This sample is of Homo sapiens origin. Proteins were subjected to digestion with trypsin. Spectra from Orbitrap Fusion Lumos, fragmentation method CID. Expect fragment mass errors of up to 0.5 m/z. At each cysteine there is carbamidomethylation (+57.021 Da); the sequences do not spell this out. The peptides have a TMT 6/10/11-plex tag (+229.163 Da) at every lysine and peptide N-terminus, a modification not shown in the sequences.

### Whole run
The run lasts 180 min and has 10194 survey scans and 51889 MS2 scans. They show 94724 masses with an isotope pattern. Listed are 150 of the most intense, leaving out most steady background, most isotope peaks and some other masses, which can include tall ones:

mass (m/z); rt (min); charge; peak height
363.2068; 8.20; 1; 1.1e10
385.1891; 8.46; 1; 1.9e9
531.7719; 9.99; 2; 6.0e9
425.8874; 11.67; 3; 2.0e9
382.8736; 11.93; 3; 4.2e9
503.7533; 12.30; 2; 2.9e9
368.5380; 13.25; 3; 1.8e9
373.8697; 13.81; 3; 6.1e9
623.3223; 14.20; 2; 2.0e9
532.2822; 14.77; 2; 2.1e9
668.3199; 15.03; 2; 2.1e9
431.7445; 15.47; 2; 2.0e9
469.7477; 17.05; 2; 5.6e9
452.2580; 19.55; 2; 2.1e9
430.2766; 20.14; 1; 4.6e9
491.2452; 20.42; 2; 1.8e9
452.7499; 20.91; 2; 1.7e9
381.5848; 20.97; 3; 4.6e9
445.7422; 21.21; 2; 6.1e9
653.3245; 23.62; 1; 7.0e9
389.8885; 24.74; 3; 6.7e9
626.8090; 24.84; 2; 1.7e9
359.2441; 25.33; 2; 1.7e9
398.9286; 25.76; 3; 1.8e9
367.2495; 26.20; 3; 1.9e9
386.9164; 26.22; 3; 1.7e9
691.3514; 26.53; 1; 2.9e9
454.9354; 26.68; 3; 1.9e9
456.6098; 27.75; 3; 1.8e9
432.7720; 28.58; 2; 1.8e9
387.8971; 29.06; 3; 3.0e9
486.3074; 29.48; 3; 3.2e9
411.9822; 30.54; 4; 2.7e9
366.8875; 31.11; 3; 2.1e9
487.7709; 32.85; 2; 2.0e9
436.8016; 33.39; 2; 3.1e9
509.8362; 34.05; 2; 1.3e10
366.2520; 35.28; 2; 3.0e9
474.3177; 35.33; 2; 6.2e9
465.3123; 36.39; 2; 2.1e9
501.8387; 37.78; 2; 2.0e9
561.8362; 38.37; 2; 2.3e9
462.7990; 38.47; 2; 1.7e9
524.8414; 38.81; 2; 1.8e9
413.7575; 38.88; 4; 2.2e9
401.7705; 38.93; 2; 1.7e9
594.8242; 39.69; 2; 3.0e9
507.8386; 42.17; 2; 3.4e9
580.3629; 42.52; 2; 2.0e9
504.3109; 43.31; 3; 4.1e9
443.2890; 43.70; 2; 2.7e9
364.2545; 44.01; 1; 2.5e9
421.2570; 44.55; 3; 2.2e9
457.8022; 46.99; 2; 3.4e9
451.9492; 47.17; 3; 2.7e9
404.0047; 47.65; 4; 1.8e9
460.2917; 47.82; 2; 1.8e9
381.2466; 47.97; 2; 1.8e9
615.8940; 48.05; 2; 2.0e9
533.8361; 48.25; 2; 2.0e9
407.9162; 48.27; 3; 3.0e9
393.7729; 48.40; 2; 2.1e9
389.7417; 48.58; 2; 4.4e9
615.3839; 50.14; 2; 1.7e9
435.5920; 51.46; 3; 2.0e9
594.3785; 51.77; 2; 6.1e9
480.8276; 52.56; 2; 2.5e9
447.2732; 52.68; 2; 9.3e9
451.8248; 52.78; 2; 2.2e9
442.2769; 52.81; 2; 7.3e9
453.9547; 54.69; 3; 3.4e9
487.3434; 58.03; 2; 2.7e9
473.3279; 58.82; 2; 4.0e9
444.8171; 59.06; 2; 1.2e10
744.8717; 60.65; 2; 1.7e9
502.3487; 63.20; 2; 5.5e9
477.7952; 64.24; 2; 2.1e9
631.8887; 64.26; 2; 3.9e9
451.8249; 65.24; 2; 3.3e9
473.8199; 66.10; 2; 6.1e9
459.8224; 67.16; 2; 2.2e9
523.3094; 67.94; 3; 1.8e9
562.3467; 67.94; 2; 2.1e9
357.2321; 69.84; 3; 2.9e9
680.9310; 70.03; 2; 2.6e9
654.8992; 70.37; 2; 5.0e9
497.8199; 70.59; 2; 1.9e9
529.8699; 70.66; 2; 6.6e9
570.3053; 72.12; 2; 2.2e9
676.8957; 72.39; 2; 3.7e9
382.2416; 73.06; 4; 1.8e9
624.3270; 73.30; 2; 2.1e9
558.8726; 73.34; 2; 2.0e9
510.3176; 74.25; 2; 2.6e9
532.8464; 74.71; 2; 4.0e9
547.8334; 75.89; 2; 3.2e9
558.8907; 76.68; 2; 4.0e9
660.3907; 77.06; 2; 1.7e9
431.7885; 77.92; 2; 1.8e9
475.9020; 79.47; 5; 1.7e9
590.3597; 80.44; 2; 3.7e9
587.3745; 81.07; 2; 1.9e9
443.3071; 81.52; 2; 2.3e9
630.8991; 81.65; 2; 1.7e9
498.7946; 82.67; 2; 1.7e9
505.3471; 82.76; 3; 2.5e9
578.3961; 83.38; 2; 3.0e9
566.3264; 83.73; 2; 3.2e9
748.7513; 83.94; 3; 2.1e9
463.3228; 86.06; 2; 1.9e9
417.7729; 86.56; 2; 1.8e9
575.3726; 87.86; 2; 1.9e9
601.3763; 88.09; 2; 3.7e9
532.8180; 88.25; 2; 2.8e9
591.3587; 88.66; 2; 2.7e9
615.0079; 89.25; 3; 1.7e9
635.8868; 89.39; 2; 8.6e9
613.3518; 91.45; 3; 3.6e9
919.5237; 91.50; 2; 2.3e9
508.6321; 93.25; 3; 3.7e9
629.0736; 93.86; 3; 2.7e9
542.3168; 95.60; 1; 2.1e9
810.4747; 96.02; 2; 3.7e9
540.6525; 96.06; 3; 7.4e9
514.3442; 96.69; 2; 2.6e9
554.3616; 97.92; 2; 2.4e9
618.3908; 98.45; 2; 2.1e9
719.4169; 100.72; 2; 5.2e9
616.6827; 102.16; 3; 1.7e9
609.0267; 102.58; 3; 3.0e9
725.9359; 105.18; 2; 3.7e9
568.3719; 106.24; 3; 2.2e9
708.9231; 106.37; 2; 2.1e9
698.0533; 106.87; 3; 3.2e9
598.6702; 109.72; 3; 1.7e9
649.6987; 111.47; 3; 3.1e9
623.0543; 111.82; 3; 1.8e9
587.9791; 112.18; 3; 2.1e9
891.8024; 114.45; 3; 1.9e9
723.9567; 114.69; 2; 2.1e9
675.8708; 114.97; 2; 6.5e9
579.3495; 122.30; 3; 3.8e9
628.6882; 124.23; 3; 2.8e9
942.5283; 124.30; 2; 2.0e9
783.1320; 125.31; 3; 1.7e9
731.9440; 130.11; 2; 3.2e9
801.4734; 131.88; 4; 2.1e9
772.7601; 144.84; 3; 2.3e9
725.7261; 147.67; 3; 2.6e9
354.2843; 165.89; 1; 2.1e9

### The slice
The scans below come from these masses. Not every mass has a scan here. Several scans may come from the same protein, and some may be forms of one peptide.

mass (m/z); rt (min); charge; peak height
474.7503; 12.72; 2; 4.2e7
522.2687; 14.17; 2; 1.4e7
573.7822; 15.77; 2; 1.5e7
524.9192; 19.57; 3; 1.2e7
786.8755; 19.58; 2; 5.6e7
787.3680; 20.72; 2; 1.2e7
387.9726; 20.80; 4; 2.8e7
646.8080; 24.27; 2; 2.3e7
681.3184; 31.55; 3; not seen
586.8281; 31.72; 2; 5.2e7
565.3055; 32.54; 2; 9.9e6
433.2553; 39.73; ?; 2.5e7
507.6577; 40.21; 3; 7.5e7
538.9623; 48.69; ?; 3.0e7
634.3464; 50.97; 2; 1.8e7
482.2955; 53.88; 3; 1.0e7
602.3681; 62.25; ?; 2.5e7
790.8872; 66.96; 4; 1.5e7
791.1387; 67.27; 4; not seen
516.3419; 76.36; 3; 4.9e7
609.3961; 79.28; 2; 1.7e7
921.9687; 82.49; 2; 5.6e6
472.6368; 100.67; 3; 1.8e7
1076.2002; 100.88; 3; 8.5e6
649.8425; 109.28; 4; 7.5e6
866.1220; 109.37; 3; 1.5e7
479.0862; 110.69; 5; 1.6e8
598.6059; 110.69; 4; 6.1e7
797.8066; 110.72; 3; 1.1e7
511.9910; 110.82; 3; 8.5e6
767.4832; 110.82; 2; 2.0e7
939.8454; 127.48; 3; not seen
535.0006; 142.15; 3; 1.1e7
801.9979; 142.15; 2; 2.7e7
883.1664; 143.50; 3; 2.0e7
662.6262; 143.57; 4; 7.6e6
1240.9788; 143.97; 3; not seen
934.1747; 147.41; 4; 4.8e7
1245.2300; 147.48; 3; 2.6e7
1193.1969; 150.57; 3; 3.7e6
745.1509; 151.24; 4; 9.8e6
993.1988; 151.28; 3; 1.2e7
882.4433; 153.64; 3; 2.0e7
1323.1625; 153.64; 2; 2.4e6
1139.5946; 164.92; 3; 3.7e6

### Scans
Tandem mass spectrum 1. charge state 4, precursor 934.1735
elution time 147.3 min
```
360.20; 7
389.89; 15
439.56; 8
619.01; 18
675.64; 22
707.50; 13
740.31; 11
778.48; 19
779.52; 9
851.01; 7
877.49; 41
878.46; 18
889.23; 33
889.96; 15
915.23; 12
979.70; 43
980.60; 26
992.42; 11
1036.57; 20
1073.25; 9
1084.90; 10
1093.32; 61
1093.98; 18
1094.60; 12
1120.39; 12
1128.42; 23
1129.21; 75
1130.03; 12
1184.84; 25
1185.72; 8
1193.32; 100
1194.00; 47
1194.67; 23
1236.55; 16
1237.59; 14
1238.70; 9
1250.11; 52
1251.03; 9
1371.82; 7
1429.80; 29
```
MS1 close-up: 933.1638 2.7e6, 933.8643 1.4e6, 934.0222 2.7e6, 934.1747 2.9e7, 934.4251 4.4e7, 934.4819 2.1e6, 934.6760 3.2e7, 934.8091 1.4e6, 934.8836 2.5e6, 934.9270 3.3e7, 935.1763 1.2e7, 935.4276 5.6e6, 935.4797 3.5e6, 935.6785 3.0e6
First choice: ADYQAVDDEIEANLEEFDISEDDIDDGFRR
Estimated confidence: 90%
Close rivals: n/a
From: Calpain-2 catalytic subunit (CAPN2, P17655)
Marked peaks:
- 1193.32: y20++
- 1093.32: y18++
- 979.70: y16++
- 877.49: b6
- 889.23: b14++
- 1128.42: y19++
- 778.48: b5
- 878.46: y7
- 1236.55: b9
- 389.89: b5++
- 1237.59: y10
- 707.50: b4
- 992.42: b7
- 779.52: b5 isotope
- 1238.70: y10 isotope
- 1371.82: y23++

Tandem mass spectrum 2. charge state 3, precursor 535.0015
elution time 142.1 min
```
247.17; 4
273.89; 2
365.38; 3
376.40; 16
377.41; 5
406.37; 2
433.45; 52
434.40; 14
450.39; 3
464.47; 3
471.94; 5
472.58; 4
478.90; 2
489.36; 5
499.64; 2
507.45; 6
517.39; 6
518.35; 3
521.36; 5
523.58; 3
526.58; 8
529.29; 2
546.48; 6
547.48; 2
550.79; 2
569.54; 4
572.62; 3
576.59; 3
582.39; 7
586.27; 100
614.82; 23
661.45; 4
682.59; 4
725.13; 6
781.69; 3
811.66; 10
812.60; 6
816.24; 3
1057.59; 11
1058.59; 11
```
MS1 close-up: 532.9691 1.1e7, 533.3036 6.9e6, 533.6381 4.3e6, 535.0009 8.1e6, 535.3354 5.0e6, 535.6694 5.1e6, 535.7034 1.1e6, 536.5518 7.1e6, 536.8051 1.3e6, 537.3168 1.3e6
First choice: ILILEMDIGK
Estimated confidence: 99%
Close rivals: n/a
From: Thyroid receptor-interacting protein 11 (TRIP11, Q15643)
Marked peaks:
- 586.27: b8++
- 433.45: y2
- 614.82: b9++
- 376.40: y1
- 434.40: y2 isotope
- 1057.59: b7
- 811.66: b5
- 812.60: b5 isotope
- 546.48: y3
- 377.41: y1 isotope
- 471.94: b6++
- 569.54: b3
- 682.59: b4
- 661.45: y4
- 406.37: b5++
- 547.48: y3 isotope
- 273.89: y3++

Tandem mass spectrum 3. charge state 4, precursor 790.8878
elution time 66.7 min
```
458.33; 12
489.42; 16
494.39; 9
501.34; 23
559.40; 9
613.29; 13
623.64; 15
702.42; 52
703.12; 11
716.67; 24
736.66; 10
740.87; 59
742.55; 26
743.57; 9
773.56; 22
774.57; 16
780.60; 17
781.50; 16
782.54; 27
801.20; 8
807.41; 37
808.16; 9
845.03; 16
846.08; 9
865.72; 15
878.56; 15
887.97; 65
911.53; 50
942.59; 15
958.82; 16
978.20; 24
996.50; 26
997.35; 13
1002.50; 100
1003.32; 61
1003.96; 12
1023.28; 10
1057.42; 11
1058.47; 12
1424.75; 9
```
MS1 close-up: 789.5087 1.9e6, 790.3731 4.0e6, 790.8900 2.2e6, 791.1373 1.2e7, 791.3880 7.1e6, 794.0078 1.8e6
First choice: GAAAIEAEDREEEEGEEEKEAPTGR
Estimated confidence: 99%
Close rivals: n/a
From: Piezo-type mechanosensitive ion channel component 1 (PIEZO1, Q92508)
Marked peaks:
- 702.42: y16+++
- 911.53: b21+++ or y22+++
- 807.41: y19+++
- 996.50: b24+++
- 742.55: b6
- 716.67: y11++
- 501.34: y5
- 958.82: b16++ or y24+++
- 623.64: y9++
- 865.72: b14++
- 942.59: b8
- 613.29: b5 or y6-NH3
- 1057.42: b9
- 736.66: b12++
- 1023.28: b17++
- 494.39: y7++
- 743.57: b6 isotope
- 801.20: b13++

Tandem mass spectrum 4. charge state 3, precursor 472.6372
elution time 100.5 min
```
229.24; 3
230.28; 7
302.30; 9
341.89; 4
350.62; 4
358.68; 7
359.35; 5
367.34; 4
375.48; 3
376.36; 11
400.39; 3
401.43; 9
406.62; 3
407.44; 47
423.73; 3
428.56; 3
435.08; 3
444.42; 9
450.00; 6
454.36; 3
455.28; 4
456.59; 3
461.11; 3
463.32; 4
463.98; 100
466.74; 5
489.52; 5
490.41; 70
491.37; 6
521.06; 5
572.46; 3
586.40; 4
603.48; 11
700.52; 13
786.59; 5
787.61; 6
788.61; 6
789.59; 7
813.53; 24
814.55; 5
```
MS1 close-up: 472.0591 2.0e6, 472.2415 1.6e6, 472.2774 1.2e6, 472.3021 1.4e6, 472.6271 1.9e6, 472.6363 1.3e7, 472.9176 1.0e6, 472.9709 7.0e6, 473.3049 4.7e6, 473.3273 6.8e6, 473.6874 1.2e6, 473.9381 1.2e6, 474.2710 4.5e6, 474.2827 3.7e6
First choice: QLTQLINK
Estimated confidence: 99%
Close rivals: n/a
From: Thyroid receptor-interacting protein 11 (TRIP11, Q15643)
Marked peaks:
- 463.98: b6++
- 490.41: y2
- 407.44: b5++
- 813.53: b5
- 700.52: b4
- 376.36: y1
- 603.48: y3
- 302.30: y3++
- 491.37: y2 isotope
- 814.55: b5 isotope
- 586.40: y3-NH3
- 454.36: b2-NH3
- 572.46: b3

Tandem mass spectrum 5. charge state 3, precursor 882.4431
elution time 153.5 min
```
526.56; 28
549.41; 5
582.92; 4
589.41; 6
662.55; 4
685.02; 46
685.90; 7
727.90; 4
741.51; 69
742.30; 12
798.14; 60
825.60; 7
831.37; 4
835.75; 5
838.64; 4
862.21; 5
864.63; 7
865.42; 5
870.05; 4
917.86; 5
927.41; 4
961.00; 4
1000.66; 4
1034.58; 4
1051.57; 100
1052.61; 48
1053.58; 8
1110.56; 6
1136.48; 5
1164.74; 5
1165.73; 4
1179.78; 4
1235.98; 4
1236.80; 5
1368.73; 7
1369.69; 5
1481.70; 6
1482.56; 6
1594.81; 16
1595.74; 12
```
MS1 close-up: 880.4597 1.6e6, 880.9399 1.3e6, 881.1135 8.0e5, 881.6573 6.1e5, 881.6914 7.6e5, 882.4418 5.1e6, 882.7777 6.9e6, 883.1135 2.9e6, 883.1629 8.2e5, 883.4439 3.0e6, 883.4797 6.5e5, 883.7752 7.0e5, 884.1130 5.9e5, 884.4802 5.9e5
First choice: VFIMDN(+0.98)CEELIPEYLNFIR
Estimated confidence: 95%
Close rivals: n/a
From: Heat shock protein HSP 90-alpha (HSP90AA1, P07900)
Marked peaks:
- 1051.57: y8
- 741.51: b10++
- 798.14: b11++
- 1052.61: y8 isotope
- 685.02: b9++
- 526.56: y8++
- 1594.81: b11
- 1595.74: b11 isotope
- 1368.73: b9
- 825.60: y6
- 1481.70: b10
- 1110.56: b7
- 589.41: b3
- 1482.56: b10 isotope
- 1369.69: b9 isotope
- 1164.74: y9
- 549.41: y4
- 1179.78: b17++
- 582.92: y9++
- 1034.58: y8-NH3
- 1165.73: y9 isotope
- 662.55: y5

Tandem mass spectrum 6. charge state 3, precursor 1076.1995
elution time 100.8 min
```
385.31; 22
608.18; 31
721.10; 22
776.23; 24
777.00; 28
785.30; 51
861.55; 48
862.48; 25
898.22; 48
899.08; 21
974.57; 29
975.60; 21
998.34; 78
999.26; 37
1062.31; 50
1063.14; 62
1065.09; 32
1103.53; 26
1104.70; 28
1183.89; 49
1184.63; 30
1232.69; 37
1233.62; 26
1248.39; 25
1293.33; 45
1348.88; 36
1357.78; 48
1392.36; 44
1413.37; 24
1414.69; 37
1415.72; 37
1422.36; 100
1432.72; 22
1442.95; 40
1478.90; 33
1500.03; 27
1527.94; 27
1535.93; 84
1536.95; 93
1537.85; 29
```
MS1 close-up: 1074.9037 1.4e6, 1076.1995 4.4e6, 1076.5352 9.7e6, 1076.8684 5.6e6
First choice: NTSSLELEESLPEQPETGRQEEELPR
Estimated confidence: 90%
Close rivals: n/a
From: Rab11 family-interacting protein 1 (RAB11FIP1, Q6WKZ4)
Marked peaks:
- 998.34: y17++
- 785.30: y13++
- 1062.31: y18++
- 1183.89: y20++
- 861.55: b6
- 898.22: y15++
- 1414.69: b11-H2O
- 1232.69: b9
- 1415.72: b11-H2O isotope
- 974.57: b7
- 1103.53: b8
- 1233.62: b9 isotope
- 862.48: b6 isotope
- 1248.39: y21++
- 776.23: y13-H2O++ or y13-NH3++
- 385.31: y3
- 1432.72: b11
- 721.10: y12++
- 975.60: b7 isotope

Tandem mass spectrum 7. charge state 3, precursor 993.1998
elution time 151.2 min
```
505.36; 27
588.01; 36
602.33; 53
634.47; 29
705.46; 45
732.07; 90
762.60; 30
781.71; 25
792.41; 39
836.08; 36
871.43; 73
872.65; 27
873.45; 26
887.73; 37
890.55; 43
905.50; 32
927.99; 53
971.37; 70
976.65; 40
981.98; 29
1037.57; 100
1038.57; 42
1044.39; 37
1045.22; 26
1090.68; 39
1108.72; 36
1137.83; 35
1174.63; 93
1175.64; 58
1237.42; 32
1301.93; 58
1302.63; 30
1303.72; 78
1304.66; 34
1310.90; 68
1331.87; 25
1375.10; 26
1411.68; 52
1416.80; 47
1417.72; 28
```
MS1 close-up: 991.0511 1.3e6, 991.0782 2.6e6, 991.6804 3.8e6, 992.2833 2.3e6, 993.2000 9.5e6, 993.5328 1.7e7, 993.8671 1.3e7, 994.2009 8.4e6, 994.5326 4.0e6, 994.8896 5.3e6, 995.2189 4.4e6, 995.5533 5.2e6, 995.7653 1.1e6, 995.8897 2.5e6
First choice: QYALSLANLQMVLEHFQQEEK
Estimated confidence: 99%
Close rivals: n/a
From: Thyroid receptor-interacting protein 11 (TRIP11, Q15643)
Marked peaks:
- 1037.57: y6
- 1174.63: y7
- 732.07: b11++
- 1303.72: y8
- 971.37: b15++
- 1310.90: y20++
- 1175.64: y7 isotope
- 1301.93: b20++
- 1416.80: y9
- 705.46: b4
- 890.55: y5
- 1038.57: y6 isotope
- 976.65: b7
- 1090.68: b8
- 792.41: b5
- 588.01: y7++
- 1108.72: b17++
- 1304.66: y8 isotope
- 905.50: b6
- 1237.42: b19++
- 762.60: y4
- 634.47: y3
- 1417.72: y9 isotope
- 505.36: y2
- 781.71: b12++
- 1331.87: b10

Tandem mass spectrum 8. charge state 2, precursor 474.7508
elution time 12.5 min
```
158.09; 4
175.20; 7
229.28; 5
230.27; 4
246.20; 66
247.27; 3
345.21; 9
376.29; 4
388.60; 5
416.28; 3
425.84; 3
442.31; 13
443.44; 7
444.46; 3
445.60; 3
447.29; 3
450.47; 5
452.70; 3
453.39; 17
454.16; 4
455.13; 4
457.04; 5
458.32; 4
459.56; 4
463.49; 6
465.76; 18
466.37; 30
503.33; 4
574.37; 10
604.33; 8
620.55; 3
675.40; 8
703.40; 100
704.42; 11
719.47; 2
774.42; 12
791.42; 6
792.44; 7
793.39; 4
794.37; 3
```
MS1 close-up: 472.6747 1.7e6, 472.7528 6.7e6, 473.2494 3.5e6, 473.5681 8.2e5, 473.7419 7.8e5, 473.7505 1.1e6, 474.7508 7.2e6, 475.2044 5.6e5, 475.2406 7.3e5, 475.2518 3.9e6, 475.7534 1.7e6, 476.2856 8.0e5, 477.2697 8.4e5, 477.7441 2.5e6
First choice: DASAEAR
Estimated confidence: 98%
Close rivals: n/a
From: Mitochondrial import inner membrane translocase subunit Tim29 (TIMM29, Q9BSF4)
Marked peaks:
- 703.40: b5
- 246.20: y2
- 465.76: precursor-H2O++
- 774.42: b6
- 704.42: b5 isotope
- 574.37: b4
- 345.21: b1
- 604.33: y6
- 675.40: a5
- 175.20: y1
- 503.33: b3
- 158.09: y1-NH3
- 416.28: b2

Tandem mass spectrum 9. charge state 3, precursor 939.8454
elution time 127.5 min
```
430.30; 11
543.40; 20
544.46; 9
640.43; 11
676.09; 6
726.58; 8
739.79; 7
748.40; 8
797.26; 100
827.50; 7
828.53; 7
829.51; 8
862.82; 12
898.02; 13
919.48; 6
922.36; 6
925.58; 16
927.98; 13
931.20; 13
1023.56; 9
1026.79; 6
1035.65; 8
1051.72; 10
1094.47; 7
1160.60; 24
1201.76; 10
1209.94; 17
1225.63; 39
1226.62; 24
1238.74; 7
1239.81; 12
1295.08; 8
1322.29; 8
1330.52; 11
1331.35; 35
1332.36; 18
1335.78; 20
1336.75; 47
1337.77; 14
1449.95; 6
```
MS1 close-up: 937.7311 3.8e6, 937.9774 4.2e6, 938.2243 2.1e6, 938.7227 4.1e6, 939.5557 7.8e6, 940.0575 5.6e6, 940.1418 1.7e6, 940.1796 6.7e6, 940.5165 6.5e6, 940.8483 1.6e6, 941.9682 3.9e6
First choice: GLVGAVARPTGGIVDMASSTFQGIQR
Estimated confidence: 90%
Close rivals: n/a
From: Intermembrane lipid transfer protein VPS13C (VPS13C, Q709C8)
Marked peaks:
- 797.26: b15++
- 1225.63: y11
- 1226.62: y11 isotope
- 1160.60: y23++
- 1209.94: y24++
- 925.58: a8
- 898.02: b17++
- 862.82: b16++
- 1201.76: b23++
- 1023.56: y9
- 1322.29: b25++
- 748.40: y6
- 1035.65: b20++
- 726.58: b6
- 739.79: b14++
- 1094.47: y10
- 919.48: y8-NH3
- 1026.79: b20-H2O++

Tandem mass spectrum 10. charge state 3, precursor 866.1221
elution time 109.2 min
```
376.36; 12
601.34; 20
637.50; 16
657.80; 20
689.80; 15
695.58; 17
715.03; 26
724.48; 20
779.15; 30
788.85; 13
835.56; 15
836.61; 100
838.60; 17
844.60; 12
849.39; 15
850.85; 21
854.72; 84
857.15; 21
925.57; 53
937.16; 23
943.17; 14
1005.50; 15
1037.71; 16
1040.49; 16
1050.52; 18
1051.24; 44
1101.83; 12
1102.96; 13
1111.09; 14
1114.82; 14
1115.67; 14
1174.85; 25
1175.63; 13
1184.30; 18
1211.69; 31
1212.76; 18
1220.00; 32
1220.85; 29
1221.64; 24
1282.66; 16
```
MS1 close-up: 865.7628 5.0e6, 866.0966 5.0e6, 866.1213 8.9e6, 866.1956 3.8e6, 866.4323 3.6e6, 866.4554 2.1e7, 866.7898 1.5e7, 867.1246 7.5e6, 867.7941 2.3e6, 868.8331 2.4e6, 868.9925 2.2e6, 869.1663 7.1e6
First choice: IRNELMQSLNQDSNSNFK
Estimated confidence: 99%
Close rivals: n/a
From: Thyroid receptor-interacting protein 11 (TRIP11, Q15643)
Marked peaks:
- 836.61: b12++
- 925.57: y6
- 779.15: b11++
- 715.03: b10++
- 937.16: b14++
- 657.80: b9++
- 724.48: y4
- 601.34: b8++
- 838.60: y5 or b5-NH3
- 637.50: y3
- 1037.71: b16++
- 1040.49: y7
- 1282.66: y9
- 1111.09: b17++
- 1114.82: b7
- 376.36: y1

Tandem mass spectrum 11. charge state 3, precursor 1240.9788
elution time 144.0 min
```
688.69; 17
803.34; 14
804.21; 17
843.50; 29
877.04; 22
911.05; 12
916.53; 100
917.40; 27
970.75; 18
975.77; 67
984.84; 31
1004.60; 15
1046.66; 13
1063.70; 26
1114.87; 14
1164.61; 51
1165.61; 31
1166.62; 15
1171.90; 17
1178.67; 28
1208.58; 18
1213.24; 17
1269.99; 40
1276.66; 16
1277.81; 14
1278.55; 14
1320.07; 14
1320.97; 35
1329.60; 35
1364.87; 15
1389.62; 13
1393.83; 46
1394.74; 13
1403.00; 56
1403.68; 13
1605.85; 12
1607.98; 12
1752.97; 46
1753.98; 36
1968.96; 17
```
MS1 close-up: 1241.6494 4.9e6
First choice: FNVLHWHIVDDQSFPYQSITFPELSNK as its M+1 isotope
Estimated confidence: 90%
Close rivals: n/a
From: Beta-hexosaminidase subunit beta (HEXB, P07686)
Marked peaks:
- 916.53: y6
- 975.77: b14-H2O++
- 1403.00: b21++
- 1164.61: y8
- 1393.83: b21-H2O++
- 1752.97: y13
- 1753.98: y13 isotope
- 1329.60: b20++
- 1165.61: y8 isotope
- 984.84: b14++
- 1178.67: b17++
- 917.40: y6 isotope
- 1063.70: y7
- 877.04: y13++
- 688.69: b9++
- 1213.24: b18-H2O++
- 1276.66: b8
- 1364.87: y10
- 1320.07: b20-H2O++
- 1278.55: b19++
- 803.34: b11++
- 1046.66: y7-NH3
- 911.05: b13++
- 1605.85: b11

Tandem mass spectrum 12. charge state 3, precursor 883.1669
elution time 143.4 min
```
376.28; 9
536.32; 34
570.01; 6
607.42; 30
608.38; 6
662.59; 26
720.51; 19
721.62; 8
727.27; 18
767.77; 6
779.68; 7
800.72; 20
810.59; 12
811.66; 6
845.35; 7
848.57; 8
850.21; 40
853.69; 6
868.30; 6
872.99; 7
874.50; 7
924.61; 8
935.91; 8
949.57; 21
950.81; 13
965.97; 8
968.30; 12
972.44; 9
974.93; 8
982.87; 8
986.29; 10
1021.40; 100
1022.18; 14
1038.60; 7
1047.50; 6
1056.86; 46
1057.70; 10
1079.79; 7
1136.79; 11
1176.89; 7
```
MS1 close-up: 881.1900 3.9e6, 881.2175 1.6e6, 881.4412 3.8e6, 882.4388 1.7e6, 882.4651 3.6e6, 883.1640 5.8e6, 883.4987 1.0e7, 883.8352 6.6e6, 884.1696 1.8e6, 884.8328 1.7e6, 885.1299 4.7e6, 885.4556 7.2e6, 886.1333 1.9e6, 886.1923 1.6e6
First choice: IVAPTVSQINAEFVTQLACK
Estimated confidence: 90%
Close rivals: n/a
From: RNA helicase aquarius (AQR, O60306)
Marked peaks:
- 1021.40: b17++
- 1056.86: b18++
- 850.21: b14++
- 536.32: y2
- 607.42: y3
- 662.59: b11++
- 949.57: y6
- 800.72: b13++
- 720.51: y4
- 727.27: b12++
- 810.59: b6
- 1136.79: b19++
- 376.28: y1
- 721.62: y4 isotope
- 848.57: y5
- 608.38: y3 isotope
- 811.66: b6 isotope

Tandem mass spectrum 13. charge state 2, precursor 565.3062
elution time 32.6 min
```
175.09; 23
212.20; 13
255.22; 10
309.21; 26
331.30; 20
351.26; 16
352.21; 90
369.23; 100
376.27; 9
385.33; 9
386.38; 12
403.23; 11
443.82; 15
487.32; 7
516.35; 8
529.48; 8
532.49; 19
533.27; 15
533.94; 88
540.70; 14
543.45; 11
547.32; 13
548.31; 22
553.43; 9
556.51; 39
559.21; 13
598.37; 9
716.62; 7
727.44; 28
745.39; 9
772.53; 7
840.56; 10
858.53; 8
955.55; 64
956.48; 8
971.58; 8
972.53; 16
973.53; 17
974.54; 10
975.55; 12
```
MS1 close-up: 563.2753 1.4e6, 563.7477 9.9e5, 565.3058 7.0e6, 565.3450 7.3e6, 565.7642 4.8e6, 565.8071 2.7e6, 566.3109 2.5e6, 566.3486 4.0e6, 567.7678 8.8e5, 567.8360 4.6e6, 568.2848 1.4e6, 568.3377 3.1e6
First choice: QEEELPR
Estimated confidence: 95%
Close rivals: n/a
From: Rab11 family-interacting protein 1 (RAB11FIP1, Q6WKZ4)
Marked peaks:
- 955.55: b6
- 556.51: precursor-H2O++
- 727.44: b4-H2O
- 175.09: y1
- 840.56: b5-H2O
- 255.22: y2-NH3
- 598.37: b3-H2O
- 385.33: y3
- 745.39: b4
- 858.53: b5
- 956.48: b6 isotope
- 487.32: b2
- 772.53: y6

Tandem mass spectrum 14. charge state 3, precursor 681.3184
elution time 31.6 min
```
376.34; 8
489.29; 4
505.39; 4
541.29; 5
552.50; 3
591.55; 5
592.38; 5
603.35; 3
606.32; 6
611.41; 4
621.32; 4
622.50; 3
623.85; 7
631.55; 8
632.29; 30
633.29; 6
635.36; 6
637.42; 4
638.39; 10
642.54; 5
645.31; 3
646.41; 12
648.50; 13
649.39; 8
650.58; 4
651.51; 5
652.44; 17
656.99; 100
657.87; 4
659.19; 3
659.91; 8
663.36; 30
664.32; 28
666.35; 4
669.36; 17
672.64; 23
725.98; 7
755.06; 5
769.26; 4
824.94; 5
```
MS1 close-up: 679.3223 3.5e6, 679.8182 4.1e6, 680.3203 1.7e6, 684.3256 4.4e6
First choice: ATETTDEDEDGGSEK
Estimated confidence: 90%
Close rivals: n/a
From: Lysine-specific histone demethylase 2 (KDM1B, Q8NB78)
Marked peaks:
- 632.29: b4
- 646.41: y10-H2O++
- 659.91: b10-H2O++
- 376.34: y1
- 633.29: b4 isotope
- 592.38: y3
- 505.39: y2

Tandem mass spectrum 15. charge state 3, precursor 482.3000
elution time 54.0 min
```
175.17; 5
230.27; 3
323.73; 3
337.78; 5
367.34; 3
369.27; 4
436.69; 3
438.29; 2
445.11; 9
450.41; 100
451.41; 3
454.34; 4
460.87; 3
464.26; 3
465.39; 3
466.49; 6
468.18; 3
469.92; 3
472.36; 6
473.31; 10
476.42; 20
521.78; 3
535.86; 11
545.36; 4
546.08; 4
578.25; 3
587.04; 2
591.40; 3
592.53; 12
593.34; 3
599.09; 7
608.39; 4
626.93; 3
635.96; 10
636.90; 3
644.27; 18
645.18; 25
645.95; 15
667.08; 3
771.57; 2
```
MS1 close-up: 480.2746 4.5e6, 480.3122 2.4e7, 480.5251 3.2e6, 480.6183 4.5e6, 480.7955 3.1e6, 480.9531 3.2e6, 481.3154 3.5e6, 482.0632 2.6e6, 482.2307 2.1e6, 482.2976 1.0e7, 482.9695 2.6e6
First choice: KSPEGLISR
Estimated confidence: 98%
Close rivals: n/a
From: Ubiquitin carboxyl-terminal hydrolase 36 (USP36, Q9P275)
Marked peaks:
- 450.41: b4++
- 476.42: precursor-H2O+++
- 592.53: b7++
- 535.86: b6++
- 635.96: b8++
- 175.17: y1
- 545.36: y5

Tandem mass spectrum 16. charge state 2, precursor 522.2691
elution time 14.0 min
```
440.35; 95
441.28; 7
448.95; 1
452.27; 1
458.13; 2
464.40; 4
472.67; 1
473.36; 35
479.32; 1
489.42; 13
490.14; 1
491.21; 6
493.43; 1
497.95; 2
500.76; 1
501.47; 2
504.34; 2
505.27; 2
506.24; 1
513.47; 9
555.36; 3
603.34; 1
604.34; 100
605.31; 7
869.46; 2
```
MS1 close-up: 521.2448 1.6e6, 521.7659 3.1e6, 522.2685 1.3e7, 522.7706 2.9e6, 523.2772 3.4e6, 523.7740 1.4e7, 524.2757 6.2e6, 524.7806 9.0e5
First choice: SGDDPPAR
Estimated confidence: 90%
Close rivals: n/a
From: Ubiquitin carboxyl-terminal hydrolase 36 (USP36, Q9P275)
Marked peaks:
- 604.34: b4
- 440.35: y4
- 489.42: b3
- 513.47: precursor-H2O++
- 441.28: y4 isotope
- 605.31: b4 isotope
- 555.36: y5

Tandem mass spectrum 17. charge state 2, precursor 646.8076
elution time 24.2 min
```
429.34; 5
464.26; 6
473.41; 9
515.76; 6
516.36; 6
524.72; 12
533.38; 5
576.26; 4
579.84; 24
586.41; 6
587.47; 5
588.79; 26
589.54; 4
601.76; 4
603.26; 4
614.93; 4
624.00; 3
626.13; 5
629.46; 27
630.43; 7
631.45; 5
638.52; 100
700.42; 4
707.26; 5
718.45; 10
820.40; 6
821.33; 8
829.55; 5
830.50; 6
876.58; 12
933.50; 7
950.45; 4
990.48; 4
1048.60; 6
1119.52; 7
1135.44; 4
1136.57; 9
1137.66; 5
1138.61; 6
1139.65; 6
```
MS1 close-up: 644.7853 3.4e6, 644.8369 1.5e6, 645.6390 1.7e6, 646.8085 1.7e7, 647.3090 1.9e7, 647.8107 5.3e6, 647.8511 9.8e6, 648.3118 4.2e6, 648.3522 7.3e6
First choice: NEIGGECER
Estimated confidence: 95%
Close rivals: n/a
From: Signal-induced proliferation-associated 1-like protein 3 (SIPA1L3, O60292)
Marked peaks:
- 473.41: b2
- 586.41: b3
- 820.40: y7
- 464.26: y3
- 829.55: b6
- 707.26: y6
- 576.26: y4-NH3
- 700.42: b5

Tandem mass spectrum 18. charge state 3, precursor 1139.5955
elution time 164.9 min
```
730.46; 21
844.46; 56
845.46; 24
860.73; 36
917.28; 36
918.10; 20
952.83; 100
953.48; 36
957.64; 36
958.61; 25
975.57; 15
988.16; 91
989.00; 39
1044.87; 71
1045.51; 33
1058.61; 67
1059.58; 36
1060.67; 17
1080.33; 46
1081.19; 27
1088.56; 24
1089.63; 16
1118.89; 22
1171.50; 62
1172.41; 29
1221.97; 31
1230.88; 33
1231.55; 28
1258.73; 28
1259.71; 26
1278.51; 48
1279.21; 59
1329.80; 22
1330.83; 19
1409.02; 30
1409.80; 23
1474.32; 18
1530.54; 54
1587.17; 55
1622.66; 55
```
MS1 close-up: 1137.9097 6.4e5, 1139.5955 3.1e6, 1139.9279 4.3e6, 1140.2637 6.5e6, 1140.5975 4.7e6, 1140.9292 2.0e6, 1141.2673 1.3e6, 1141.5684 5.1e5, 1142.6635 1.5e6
First choice: TDICQGALGDCWLLAAIASLTLNEEILAR
Estimated confidence: 90%
Close rivals: n/a
From: Calpain-2 catalytic subunit (CAPN2, P17655)
Marked peaks:
- 952.83: b15++
- 988.16: b16++
- 1044.87: b17++
- 1058.61: y9
- 844.46: y7
- 1080.33: b18++
- 957.64: y8
- 917.28: b14++
- 1059.58: y9 isotope
- 1230.88: b21++
- 1221.97: y22++
- 1409.02: b24++
- 1258.73: y11
- 1259.71: y11 isotope
- 958.61: y8 isotope
- 1088.56: b8
- 845.46: y7 isotope
- 1329.80: y12
- 730.46: y6
- 1330.83: y12 isotope
- 1089.63: b8 isotope
- 975.57: b7

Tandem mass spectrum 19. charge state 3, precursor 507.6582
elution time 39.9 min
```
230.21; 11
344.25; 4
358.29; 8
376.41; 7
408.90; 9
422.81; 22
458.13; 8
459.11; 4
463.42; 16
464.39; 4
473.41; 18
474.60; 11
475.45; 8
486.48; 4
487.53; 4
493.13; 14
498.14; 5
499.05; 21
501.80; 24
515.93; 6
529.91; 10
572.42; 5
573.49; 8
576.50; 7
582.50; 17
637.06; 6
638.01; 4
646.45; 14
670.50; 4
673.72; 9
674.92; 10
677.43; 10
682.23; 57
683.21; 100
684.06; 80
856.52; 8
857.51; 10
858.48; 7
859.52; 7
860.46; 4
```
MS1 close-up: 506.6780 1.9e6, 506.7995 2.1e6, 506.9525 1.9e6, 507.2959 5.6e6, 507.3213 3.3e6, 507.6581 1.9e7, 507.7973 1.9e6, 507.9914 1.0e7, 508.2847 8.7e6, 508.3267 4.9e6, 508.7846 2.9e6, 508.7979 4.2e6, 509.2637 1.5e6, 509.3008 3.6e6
First choice: QKETISK
Estimated confidence: 99%
Close rivals: n/a
From: Rab11 family-interacting protein 1 (RAB11FIP1, Q6WKZ4)
Marked peaks:
- 501.80: precursor-H2O+++
- 422.81: b3++
- 473.41: b4++
- 582.50: y6++
- 463.42: y2
- 529.91: b5++
- 677.43: y4
- 573.49: b6++ or y6-H2O++
- 576.50: y3
- 376.41: y1
- 464.39: y2 isotope

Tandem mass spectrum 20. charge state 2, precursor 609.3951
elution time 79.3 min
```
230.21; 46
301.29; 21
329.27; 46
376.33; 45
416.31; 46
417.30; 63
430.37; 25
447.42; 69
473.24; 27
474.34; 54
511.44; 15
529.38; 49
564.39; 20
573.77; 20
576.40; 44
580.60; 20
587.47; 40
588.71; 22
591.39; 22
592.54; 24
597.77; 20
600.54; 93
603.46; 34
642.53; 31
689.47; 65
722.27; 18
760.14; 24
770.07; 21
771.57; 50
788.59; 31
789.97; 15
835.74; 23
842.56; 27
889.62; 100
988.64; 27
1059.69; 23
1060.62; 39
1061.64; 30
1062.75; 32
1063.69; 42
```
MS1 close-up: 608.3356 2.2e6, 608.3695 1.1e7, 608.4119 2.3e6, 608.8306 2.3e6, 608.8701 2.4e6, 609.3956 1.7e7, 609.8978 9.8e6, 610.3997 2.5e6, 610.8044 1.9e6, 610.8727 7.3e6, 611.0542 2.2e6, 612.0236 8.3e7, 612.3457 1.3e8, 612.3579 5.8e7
First choice: VTVLEAK
Estimated confidence: 95%
Close rivals: n/a
From: Lysine-specific histone demethylase 2 (KDM1B, Q8NB78)
Marked peaks:
- 889.62: y6
- 600.54: precursor-H2O++
- 447.42: y2
- 689.47: y4
- 771.57: b5
- 529.38: b3
- 329.27: b1
- 376.33: y1
- 576.40: y3
- 788.59: y5
- 642.53: b4
- 842.56: b6
- 430.37: b2
- 301.29: a1
- 511.44: b3-H2O

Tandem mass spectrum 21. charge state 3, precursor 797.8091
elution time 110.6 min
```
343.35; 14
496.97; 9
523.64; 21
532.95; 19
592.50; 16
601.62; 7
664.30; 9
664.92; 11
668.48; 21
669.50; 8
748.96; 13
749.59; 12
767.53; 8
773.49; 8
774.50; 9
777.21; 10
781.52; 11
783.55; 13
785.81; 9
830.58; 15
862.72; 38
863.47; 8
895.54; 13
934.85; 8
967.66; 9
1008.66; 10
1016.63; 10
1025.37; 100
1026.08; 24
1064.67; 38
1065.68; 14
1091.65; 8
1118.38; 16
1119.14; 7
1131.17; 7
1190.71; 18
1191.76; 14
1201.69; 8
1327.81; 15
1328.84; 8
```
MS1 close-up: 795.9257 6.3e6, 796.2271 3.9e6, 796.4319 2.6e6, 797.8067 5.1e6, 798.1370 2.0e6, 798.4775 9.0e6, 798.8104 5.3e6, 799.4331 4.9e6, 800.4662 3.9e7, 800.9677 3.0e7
First choice: LPLDINPVVHPHGHIFK
Estimated confidence: 99%
Close rivals: n/a
From: Tubulin--tyrosine ligase-like protein 12 (TTLL12, Q14166)
Marked peaks:
- 1025.37: y16++
- 1064.67: y7
- 862.72: y13++
- 668.48: b4
- 532.95: y7++
- 1190.71: b9
- 830.58: y5
- 1327.81: b10
- 343.35: b1
- 1065.68: y7 isotope
- 1191.76: b9 isotope
- 748.96: y11++
- 895.54: b6
- 781.52: b5 or b12++
- 1008.66: b16++
- 664.30: b10++
- 496.97: b7++
- 967.66: y6
- 1091.65: b8
- 669.50: b4 isotope
- 1328.84: b10 isotope
- 1201.69: y8
- 773.49: y4
- 601.62: y8++

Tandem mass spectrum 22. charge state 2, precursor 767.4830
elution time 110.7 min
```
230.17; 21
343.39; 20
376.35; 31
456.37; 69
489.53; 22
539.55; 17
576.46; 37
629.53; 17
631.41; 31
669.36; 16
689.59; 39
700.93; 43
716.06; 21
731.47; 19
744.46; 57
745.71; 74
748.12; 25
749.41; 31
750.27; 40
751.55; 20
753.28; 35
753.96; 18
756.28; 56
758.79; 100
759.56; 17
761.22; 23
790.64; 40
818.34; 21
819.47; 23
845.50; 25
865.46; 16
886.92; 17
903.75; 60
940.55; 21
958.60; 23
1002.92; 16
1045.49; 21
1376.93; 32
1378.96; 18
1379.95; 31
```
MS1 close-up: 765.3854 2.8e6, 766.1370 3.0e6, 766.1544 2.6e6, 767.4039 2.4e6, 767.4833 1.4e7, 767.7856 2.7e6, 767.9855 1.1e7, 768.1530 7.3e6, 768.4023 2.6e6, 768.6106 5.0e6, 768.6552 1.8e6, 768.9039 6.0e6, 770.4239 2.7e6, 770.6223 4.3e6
First choice: TSNVLTLSLK
Estimated confidence: 99%
Close rivals: n/a
From: Ubiquitin carboxyl-terminal hydrolase 36 (USP36, Q9P275)
Marked peaks:
- 758.79: precursor-H2O++
- 903.75: y6
- 744.46: b5
- 790.64: y5
- 689.59: y4
- 576.46: y3
- 631.41: b4
- 376.35: y1
- 845.50: b6
- 958.60: b7
- 489.53: y2
- 940.55: b7-H2O
- 1002.92: y7

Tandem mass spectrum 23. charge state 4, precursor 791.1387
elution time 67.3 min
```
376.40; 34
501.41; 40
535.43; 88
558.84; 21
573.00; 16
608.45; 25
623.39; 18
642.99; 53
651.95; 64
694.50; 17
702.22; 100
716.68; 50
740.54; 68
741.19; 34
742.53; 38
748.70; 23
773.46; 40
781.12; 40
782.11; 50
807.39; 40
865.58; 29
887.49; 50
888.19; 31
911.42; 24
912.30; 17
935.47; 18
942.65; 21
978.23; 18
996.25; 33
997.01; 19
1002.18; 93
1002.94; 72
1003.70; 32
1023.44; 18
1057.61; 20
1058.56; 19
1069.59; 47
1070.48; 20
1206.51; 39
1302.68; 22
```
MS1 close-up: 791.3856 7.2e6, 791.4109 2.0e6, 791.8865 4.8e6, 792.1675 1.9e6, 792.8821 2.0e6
First choice: GAAAIEAEDREEEEGEEEKEAPTGR as its M+1 isotope
Estimated confidence: 80%
Close rivals: n/a
From: Piezo-type mechanosensitive ion channel component 1 (PIEZO1, Q92508), if the peptide is right
Marked peaks:
- 702.22: y16+++
- 740.54: y17+++
- 887.49: b20+++
- 807.39: y19+++
- 781.12: y12++
- 501.41: y5
- 742.53: b6
- 996.25: b24+++
- 865.58: b14++
- 911.42: b21+++ or y22+++
- 558.84: y8++
- 942.65: b8
- 1057.61: b9
- 623.39: y9++
- 935.47: y23+++
- 1023.44: b17++

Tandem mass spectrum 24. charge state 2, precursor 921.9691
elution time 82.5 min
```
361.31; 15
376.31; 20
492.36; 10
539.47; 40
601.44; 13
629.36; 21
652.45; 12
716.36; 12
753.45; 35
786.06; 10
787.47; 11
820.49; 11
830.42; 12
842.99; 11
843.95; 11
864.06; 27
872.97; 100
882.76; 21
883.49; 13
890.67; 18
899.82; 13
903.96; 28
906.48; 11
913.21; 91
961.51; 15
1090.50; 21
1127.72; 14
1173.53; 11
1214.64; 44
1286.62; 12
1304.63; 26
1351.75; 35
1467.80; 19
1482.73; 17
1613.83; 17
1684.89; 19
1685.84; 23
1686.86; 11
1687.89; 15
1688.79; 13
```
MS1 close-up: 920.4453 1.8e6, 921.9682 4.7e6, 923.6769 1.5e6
First choice: MMHSNMETLYK
Estimated confidence: 99%
Close rivals: n/a
From: Protein diaphanous homolog 1 (DIAPH1, O60610)
Marked peaks:
- 913.21: precursor-H2O++
- 1214.64: y8
- 539.47: y2
- 1351.75: y9
- 753.45: y4
- 1304.63: b9
- 882.76: y5
- 629.36: b3
- 1090.50: b7
- 376.31: y1
- 1467.80: b10
- 1482.73: y10
- 961.51: b6
- 361.31: b1
- 1127.72: y7
- 601.44: a3
- 1286.62: b9-H2O
- 830.42: b5
- 652.45: y3
- 716.36: b4
- 1173.53: b8-H2O
- 492.36: b2

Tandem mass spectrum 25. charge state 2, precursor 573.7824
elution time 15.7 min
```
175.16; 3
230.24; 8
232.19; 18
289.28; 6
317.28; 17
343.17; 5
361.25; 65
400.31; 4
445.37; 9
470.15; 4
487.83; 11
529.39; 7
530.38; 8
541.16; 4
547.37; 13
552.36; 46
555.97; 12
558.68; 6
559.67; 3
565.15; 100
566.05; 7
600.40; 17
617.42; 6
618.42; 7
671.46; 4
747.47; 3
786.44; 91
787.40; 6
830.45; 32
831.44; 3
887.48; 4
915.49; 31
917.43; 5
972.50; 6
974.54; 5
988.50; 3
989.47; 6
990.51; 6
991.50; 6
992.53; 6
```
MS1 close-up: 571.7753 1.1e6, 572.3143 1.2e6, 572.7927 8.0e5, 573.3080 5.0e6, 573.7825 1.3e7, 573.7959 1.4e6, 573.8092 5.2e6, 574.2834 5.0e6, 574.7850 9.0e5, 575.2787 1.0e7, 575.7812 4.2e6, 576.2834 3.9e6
First choice: SPGEADEGR
Estimated confidence: 98%
Close rivals: n/a
From: Signal-induced proliferation-associated 1-like protein 3 (SIPA1L3, O60292)
Marked peaks:
- 565.15: precursor-H2O++
- 786.44: b6
- 361.25: y3
- 830.45: y8
- 915.49: b7
- 232.19: y2
- 317.28: b1
- 600.40: b4
- 547.37: y5
- 530.38: y5-NH3
- 529.39: y5-H2O
- 972.50: b8
- 787.40: b6 isotope
- 289.28: a1
- 343.17: y3-H2O
- 887.48: a7
- 671.46: b5
- 175.16: y1
- 831.44: y8 isotope

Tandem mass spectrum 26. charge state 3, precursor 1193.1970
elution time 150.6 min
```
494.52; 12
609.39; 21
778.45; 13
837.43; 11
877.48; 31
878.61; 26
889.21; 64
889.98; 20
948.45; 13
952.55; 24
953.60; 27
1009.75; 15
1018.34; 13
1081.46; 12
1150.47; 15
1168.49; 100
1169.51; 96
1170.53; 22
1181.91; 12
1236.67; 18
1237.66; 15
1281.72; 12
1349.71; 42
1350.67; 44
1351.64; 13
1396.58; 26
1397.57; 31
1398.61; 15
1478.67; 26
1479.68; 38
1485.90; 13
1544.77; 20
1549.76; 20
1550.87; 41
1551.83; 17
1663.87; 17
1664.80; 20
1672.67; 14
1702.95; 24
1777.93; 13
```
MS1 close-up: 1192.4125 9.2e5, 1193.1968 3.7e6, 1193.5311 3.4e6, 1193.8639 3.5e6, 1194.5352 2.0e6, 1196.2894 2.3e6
Against scan 1, the neutral mass is about 156.10 Da lighter. Recurring here: that scan's b5, b6, b9 and b14++. Shifted by that mass: scan 1's y10 to 1081.46 (y9 here).
First choice: ADYQAVDDEIEANLEEFDISEDDIDDGFR
Estimated confidence: 99%
Close rivals: n/a
From: Calpain-2 catalytic subunit (CAPN2, P17655)
Marked peaks:
- 1168.49: y10
- 889.21: b14++
- 1350.67: y23++
- 1349.71: b10
- 877.48: b6
- 953.60: b15++
- 1396.58: y12
- 1478.67: b11
- 952.55: y8
- 609.39: y5
- 1549.76: b12
- 1664.80: b13 isotope
- 1236.67: b9
- 1663.87: b13
- 1150.47: y10-H2O
- 1237.66: b9 isotope
- 1672.67: y14
- 778.45: b5
- 1018.34: b16++
- 1281.72: y11
- 1081.46: y9
- 494.52: y4
- 837.43: y7

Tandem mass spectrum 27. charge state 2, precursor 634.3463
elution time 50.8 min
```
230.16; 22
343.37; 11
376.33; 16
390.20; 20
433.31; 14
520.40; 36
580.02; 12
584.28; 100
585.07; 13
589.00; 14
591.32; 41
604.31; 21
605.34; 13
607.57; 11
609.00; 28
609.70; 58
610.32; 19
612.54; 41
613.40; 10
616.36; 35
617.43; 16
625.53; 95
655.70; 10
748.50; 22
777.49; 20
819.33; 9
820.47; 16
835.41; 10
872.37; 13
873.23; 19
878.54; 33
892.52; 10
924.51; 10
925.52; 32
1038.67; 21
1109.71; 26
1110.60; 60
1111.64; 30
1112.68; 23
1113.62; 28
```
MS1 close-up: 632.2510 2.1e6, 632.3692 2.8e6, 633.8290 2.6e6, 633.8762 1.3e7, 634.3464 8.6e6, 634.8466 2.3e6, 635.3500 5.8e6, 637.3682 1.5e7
First choice: CTWASGK
Estimated confidence: 99%
Close rivals: n/a
From: Intermembrane lipid transfer protein VPS13C (VPS13C, Q709C8)
Marked peaks:
- 625.53: precursor-H2O++
- 591.32: y4
- 520.40: y3
- 878.54: y6
- 748.50: b4
- 390.20: b1
- 777.49: y5
- 376.33: y1
- 433.31: y2
- 892.52: b6
- 835.41: b5

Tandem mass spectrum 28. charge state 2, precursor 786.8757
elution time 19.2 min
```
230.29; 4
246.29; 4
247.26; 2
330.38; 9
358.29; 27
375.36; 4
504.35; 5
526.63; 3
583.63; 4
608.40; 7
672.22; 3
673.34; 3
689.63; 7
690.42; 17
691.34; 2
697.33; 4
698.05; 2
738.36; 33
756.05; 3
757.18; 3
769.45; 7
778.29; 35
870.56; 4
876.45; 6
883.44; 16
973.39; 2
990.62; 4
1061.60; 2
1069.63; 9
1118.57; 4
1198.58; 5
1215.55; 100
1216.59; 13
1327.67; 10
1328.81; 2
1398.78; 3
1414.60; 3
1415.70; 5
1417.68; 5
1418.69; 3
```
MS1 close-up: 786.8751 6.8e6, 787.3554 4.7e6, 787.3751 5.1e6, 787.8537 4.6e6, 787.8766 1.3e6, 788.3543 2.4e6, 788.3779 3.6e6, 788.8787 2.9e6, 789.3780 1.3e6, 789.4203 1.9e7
First choice: QPGANGEGEEEAR
Estimated confidence: 99%
Close rivals: n/a
From: Rabankyrin-5 (ANKFY1, Q9P2R3)
Marked peaks:
- 1215.55: y12
- 778.29: precursor-H2O++
- 358.29: b1
- 690.42: y6
- 883.44: b7
- 1216.59: y12 isotope
- 1327.67: b11
- 330.38: a1
- 1069.63: b9
- 608.40: y12++
- 876.45: y8
- 504.35: y4
- 375.36: y3
- 990.62: y9
- 697.33: b5
- 1118.57: y11
- 246.29: y2
- 673.34: y6-NH3
- 1398.78: b12
- 691.34: y6 isotope
- 973.39: y9-NH3
- 1061.60: y10
- 1328.81: b11 isotope

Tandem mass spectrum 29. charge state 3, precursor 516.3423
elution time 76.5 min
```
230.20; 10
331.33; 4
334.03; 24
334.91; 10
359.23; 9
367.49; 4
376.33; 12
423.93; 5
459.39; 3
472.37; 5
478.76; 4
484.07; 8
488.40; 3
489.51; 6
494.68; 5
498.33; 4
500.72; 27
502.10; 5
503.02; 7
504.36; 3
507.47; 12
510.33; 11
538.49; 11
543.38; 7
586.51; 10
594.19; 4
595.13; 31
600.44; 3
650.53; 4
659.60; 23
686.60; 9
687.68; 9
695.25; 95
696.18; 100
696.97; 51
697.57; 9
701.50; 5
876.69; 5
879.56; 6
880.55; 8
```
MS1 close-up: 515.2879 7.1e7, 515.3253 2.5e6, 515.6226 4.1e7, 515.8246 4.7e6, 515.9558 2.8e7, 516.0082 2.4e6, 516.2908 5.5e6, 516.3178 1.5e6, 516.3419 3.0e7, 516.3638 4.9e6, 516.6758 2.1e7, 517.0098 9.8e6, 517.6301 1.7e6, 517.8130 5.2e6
First choice: QTLEIKK
Estimated confidence: 45%
Close rivals: TLQELKK (prob. 40%)
The evidence is split between these peptides.
From: Granzyme K (GZMK, P49863) (or a close relative), if the peptide is right
Marked peaks (first sequence):
- 595.13: y6++
- 376.33: y1
- 510.33: precursor-H2O+++
- 586.51: b6++ or y6-H2O++
- 230.20: b2++
- 359.23: y1-NH3
- 701.50: b4
- 423.93: y3++
- 367.49: y2++
- 459.39: b2
- 488.40: y4++

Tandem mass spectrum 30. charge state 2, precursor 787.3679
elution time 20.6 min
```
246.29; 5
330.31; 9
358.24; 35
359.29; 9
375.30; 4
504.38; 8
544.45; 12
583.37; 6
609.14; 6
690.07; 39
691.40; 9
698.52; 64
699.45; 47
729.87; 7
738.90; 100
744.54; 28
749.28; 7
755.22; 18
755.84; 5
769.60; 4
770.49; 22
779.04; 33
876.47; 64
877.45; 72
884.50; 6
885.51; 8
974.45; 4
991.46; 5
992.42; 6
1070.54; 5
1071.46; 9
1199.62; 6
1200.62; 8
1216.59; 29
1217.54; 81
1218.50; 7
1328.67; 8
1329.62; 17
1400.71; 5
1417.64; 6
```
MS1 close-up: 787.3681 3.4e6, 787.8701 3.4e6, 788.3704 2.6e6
Compared with scan 28, the neutral mass is about 0.98 Da heavier. Shared peaks include that scan's b1, y2, y3, y4, y6 and y8.
First choice: QPGAN(+0.98)GEGEEEAR
Estimated confidence: 99%
Close rivals: n/a
From: Rabankyrin-5 (ANKFY1, Q9P2R3)
Marked peaks:
- 698.52: b5
- 876.47: y8
- 690.07: y6
- 358.24: b1
- 1216.59: y12
- 755.22: b6
- 359.29: b1 isotope
- 330.31: a1
- 504.38: y4
- 1328.67: b11
- 884.50: b7
- 583.37: b4
- 609.14: y12++
- 1070.54: b9
- 991.46: y9
- 246.29: y2
- 375.30: y3
- 974.45: y9-NH3

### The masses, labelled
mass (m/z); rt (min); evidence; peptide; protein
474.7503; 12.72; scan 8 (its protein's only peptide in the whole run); DASAEAR; TIMM29 (rests on one peptide)
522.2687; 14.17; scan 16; SGDDPPAR; USP36
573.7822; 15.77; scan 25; SPGEADEGR; SIPA1L3
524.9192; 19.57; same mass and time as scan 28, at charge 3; QPGANGEGEEEAR; ANKFY1
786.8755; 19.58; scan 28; QPGANGEGEEEAR; ANKFY1
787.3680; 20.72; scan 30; QPGAN(+0.98)GEGEEEAR; ANKFY1
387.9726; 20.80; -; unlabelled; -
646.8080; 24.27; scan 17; NEIGGECER; SIPA1L3
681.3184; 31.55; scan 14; ATETTDEDEDGGSEK; KDM1B
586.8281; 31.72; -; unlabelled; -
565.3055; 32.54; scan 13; QEEELPR; RAB11FIP1
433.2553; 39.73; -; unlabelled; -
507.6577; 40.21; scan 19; QKETISK; RAB11FIP1
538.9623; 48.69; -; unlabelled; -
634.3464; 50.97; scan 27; CTWASGK; VPS13C
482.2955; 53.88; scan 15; KSPEGLISR; USP36
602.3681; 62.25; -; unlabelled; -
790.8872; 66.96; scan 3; GAAAIEAEDREEEEGEEEKEAPTGR; PIEZO1
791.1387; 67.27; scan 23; GAAAIEAEDREEEEGEEEKEAPTGR as its M+1 isotope (uncertain); PIEZO1, if the peptide is right
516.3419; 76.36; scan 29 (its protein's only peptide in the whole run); QTLEIKK (only a guess); GZMK (or a close relative), if the peptide is right (rests on one peptide)
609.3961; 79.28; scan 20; VTVLEAK; KDM1B
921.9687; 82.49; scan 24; MMHSNMETLYK; DIAPH1
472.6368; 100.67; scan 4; QLTQLINK; TRIP11
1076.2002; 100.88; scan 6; NTSSLELEESLPEQPETGRQEEELPR; RAB11FIP1
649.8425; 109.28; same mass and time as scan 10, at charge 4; IRNELMQSLNQDSNSNFK; TRIP11
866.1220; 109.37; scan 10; IRNELMQSLNQDSNSNFK; TRIP11
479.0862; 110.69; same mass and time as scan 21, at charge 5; LPLDINPVVHPHGHIFK; TTLL12
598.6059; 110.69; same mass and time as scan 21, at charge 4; LPLDINPVVHPHGHIFK; TTLL12
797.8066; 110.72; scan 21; LPLDINPVVHPHGHIFK; TTLL12
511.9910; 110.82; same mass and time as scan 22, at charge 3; TSNVLTLSLK; USP36
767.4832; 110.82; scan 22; TSNVLTLSLK; USP36
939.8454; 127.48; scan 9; GLVGAVARPTGGIVDMASSTFQGIQR; VPS13C
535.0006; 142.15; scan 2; ILILEMDIGK; TRIP11
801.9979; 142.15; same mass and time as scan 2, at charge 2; ILILEMDIGK; TRIP11
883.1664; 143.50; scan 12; IVAPTVSQINAEFVTQLACK; AQR
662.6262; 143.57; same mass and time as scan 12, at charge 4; IVAPTVSQINAEFVTQLACK; AQR
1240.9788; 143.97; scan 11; FNVLHWHIVDDQSFPYQSITFPELSNK as its M+1 isotope; HEXB
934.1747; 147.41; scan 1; ADYQAVDDEIEANLEEFDISEDDIDDGFRR; CAPN2
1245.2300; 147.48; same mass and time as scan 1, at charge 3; ADYQAVDDEIEANLEEFDISEDDIDDGFRR; CAPN2
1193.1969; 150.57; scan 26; ADYQAVDDEIEANLEEFDISEDDIDDGFR; CAPN2
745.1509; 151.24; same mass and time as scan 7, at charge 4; QYALSLANLQMVLEHFQQEEK; TRIP11
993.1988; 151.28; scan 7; QYALSLANLQMVLEHFQQEEK; TRIP11
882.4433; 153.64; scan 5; VFIMDN(+0.98)CEELIPEYLNFIR; HSP90AA1
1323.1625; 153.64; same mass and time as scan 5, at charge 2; VFIMDN(+0.98)CEELIPEYLNFIR; HSP90AA1
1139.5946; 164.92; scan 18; TDICQGALGDCWLLAAIASLTLNEEILAR; CAPN2

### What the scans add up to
- Scans 1, 18 and 26: 3 peptides of Calpain-2 catalytic subunit (CAPN2, P17655). These scans cover residues 95-123 and 507-536 of its 700 residues.
- Scans 2, 4, 7 and 10: 4 peptides of Thyroid receptor-interacting protein 11 (TRIP11, Q15643). These scans cover residues 623-640, 805-812, 1451-1460 and 1668-1688 of its 1979 residues.
- Scans 6, 13 and 19: 3 peptides of Rab11 family-interacting protein 1 (RAB11FIP1, Q6WKZ4). These scans cover residues 683-708 and 1237-1243 of its 1283 residues.
- Scans 9 and 27: 2 peptides of Intermembrane lipid transfer protein VPS13C (VPS13C, Q709C8). These scans cover residues 2184-2190 and 3558-3583 of its 3753 residues.
- Scans 14 and 20: 2 peptides of Lysine-specific histone demethylase 2 (KDM1B, Q8NB78). These scans cover residues 34-48 and 408-414 of its 822 residues.
- Scans 15, 16 and 22: 3 peptides of Ubiquitin carboxyl-terminal hydrolase 36 (USP36, Q9P275). These scans cover residues 75-82, 320-329 and 428-436 of its 1123 residues.
- Scans 17 and 25: 2 peptides of Signal-induced proliferation-associated 1-like protein 3 (SIPA1L3, O60292). These scans cover residues 317-325 and 432-440 of its 1781 residues.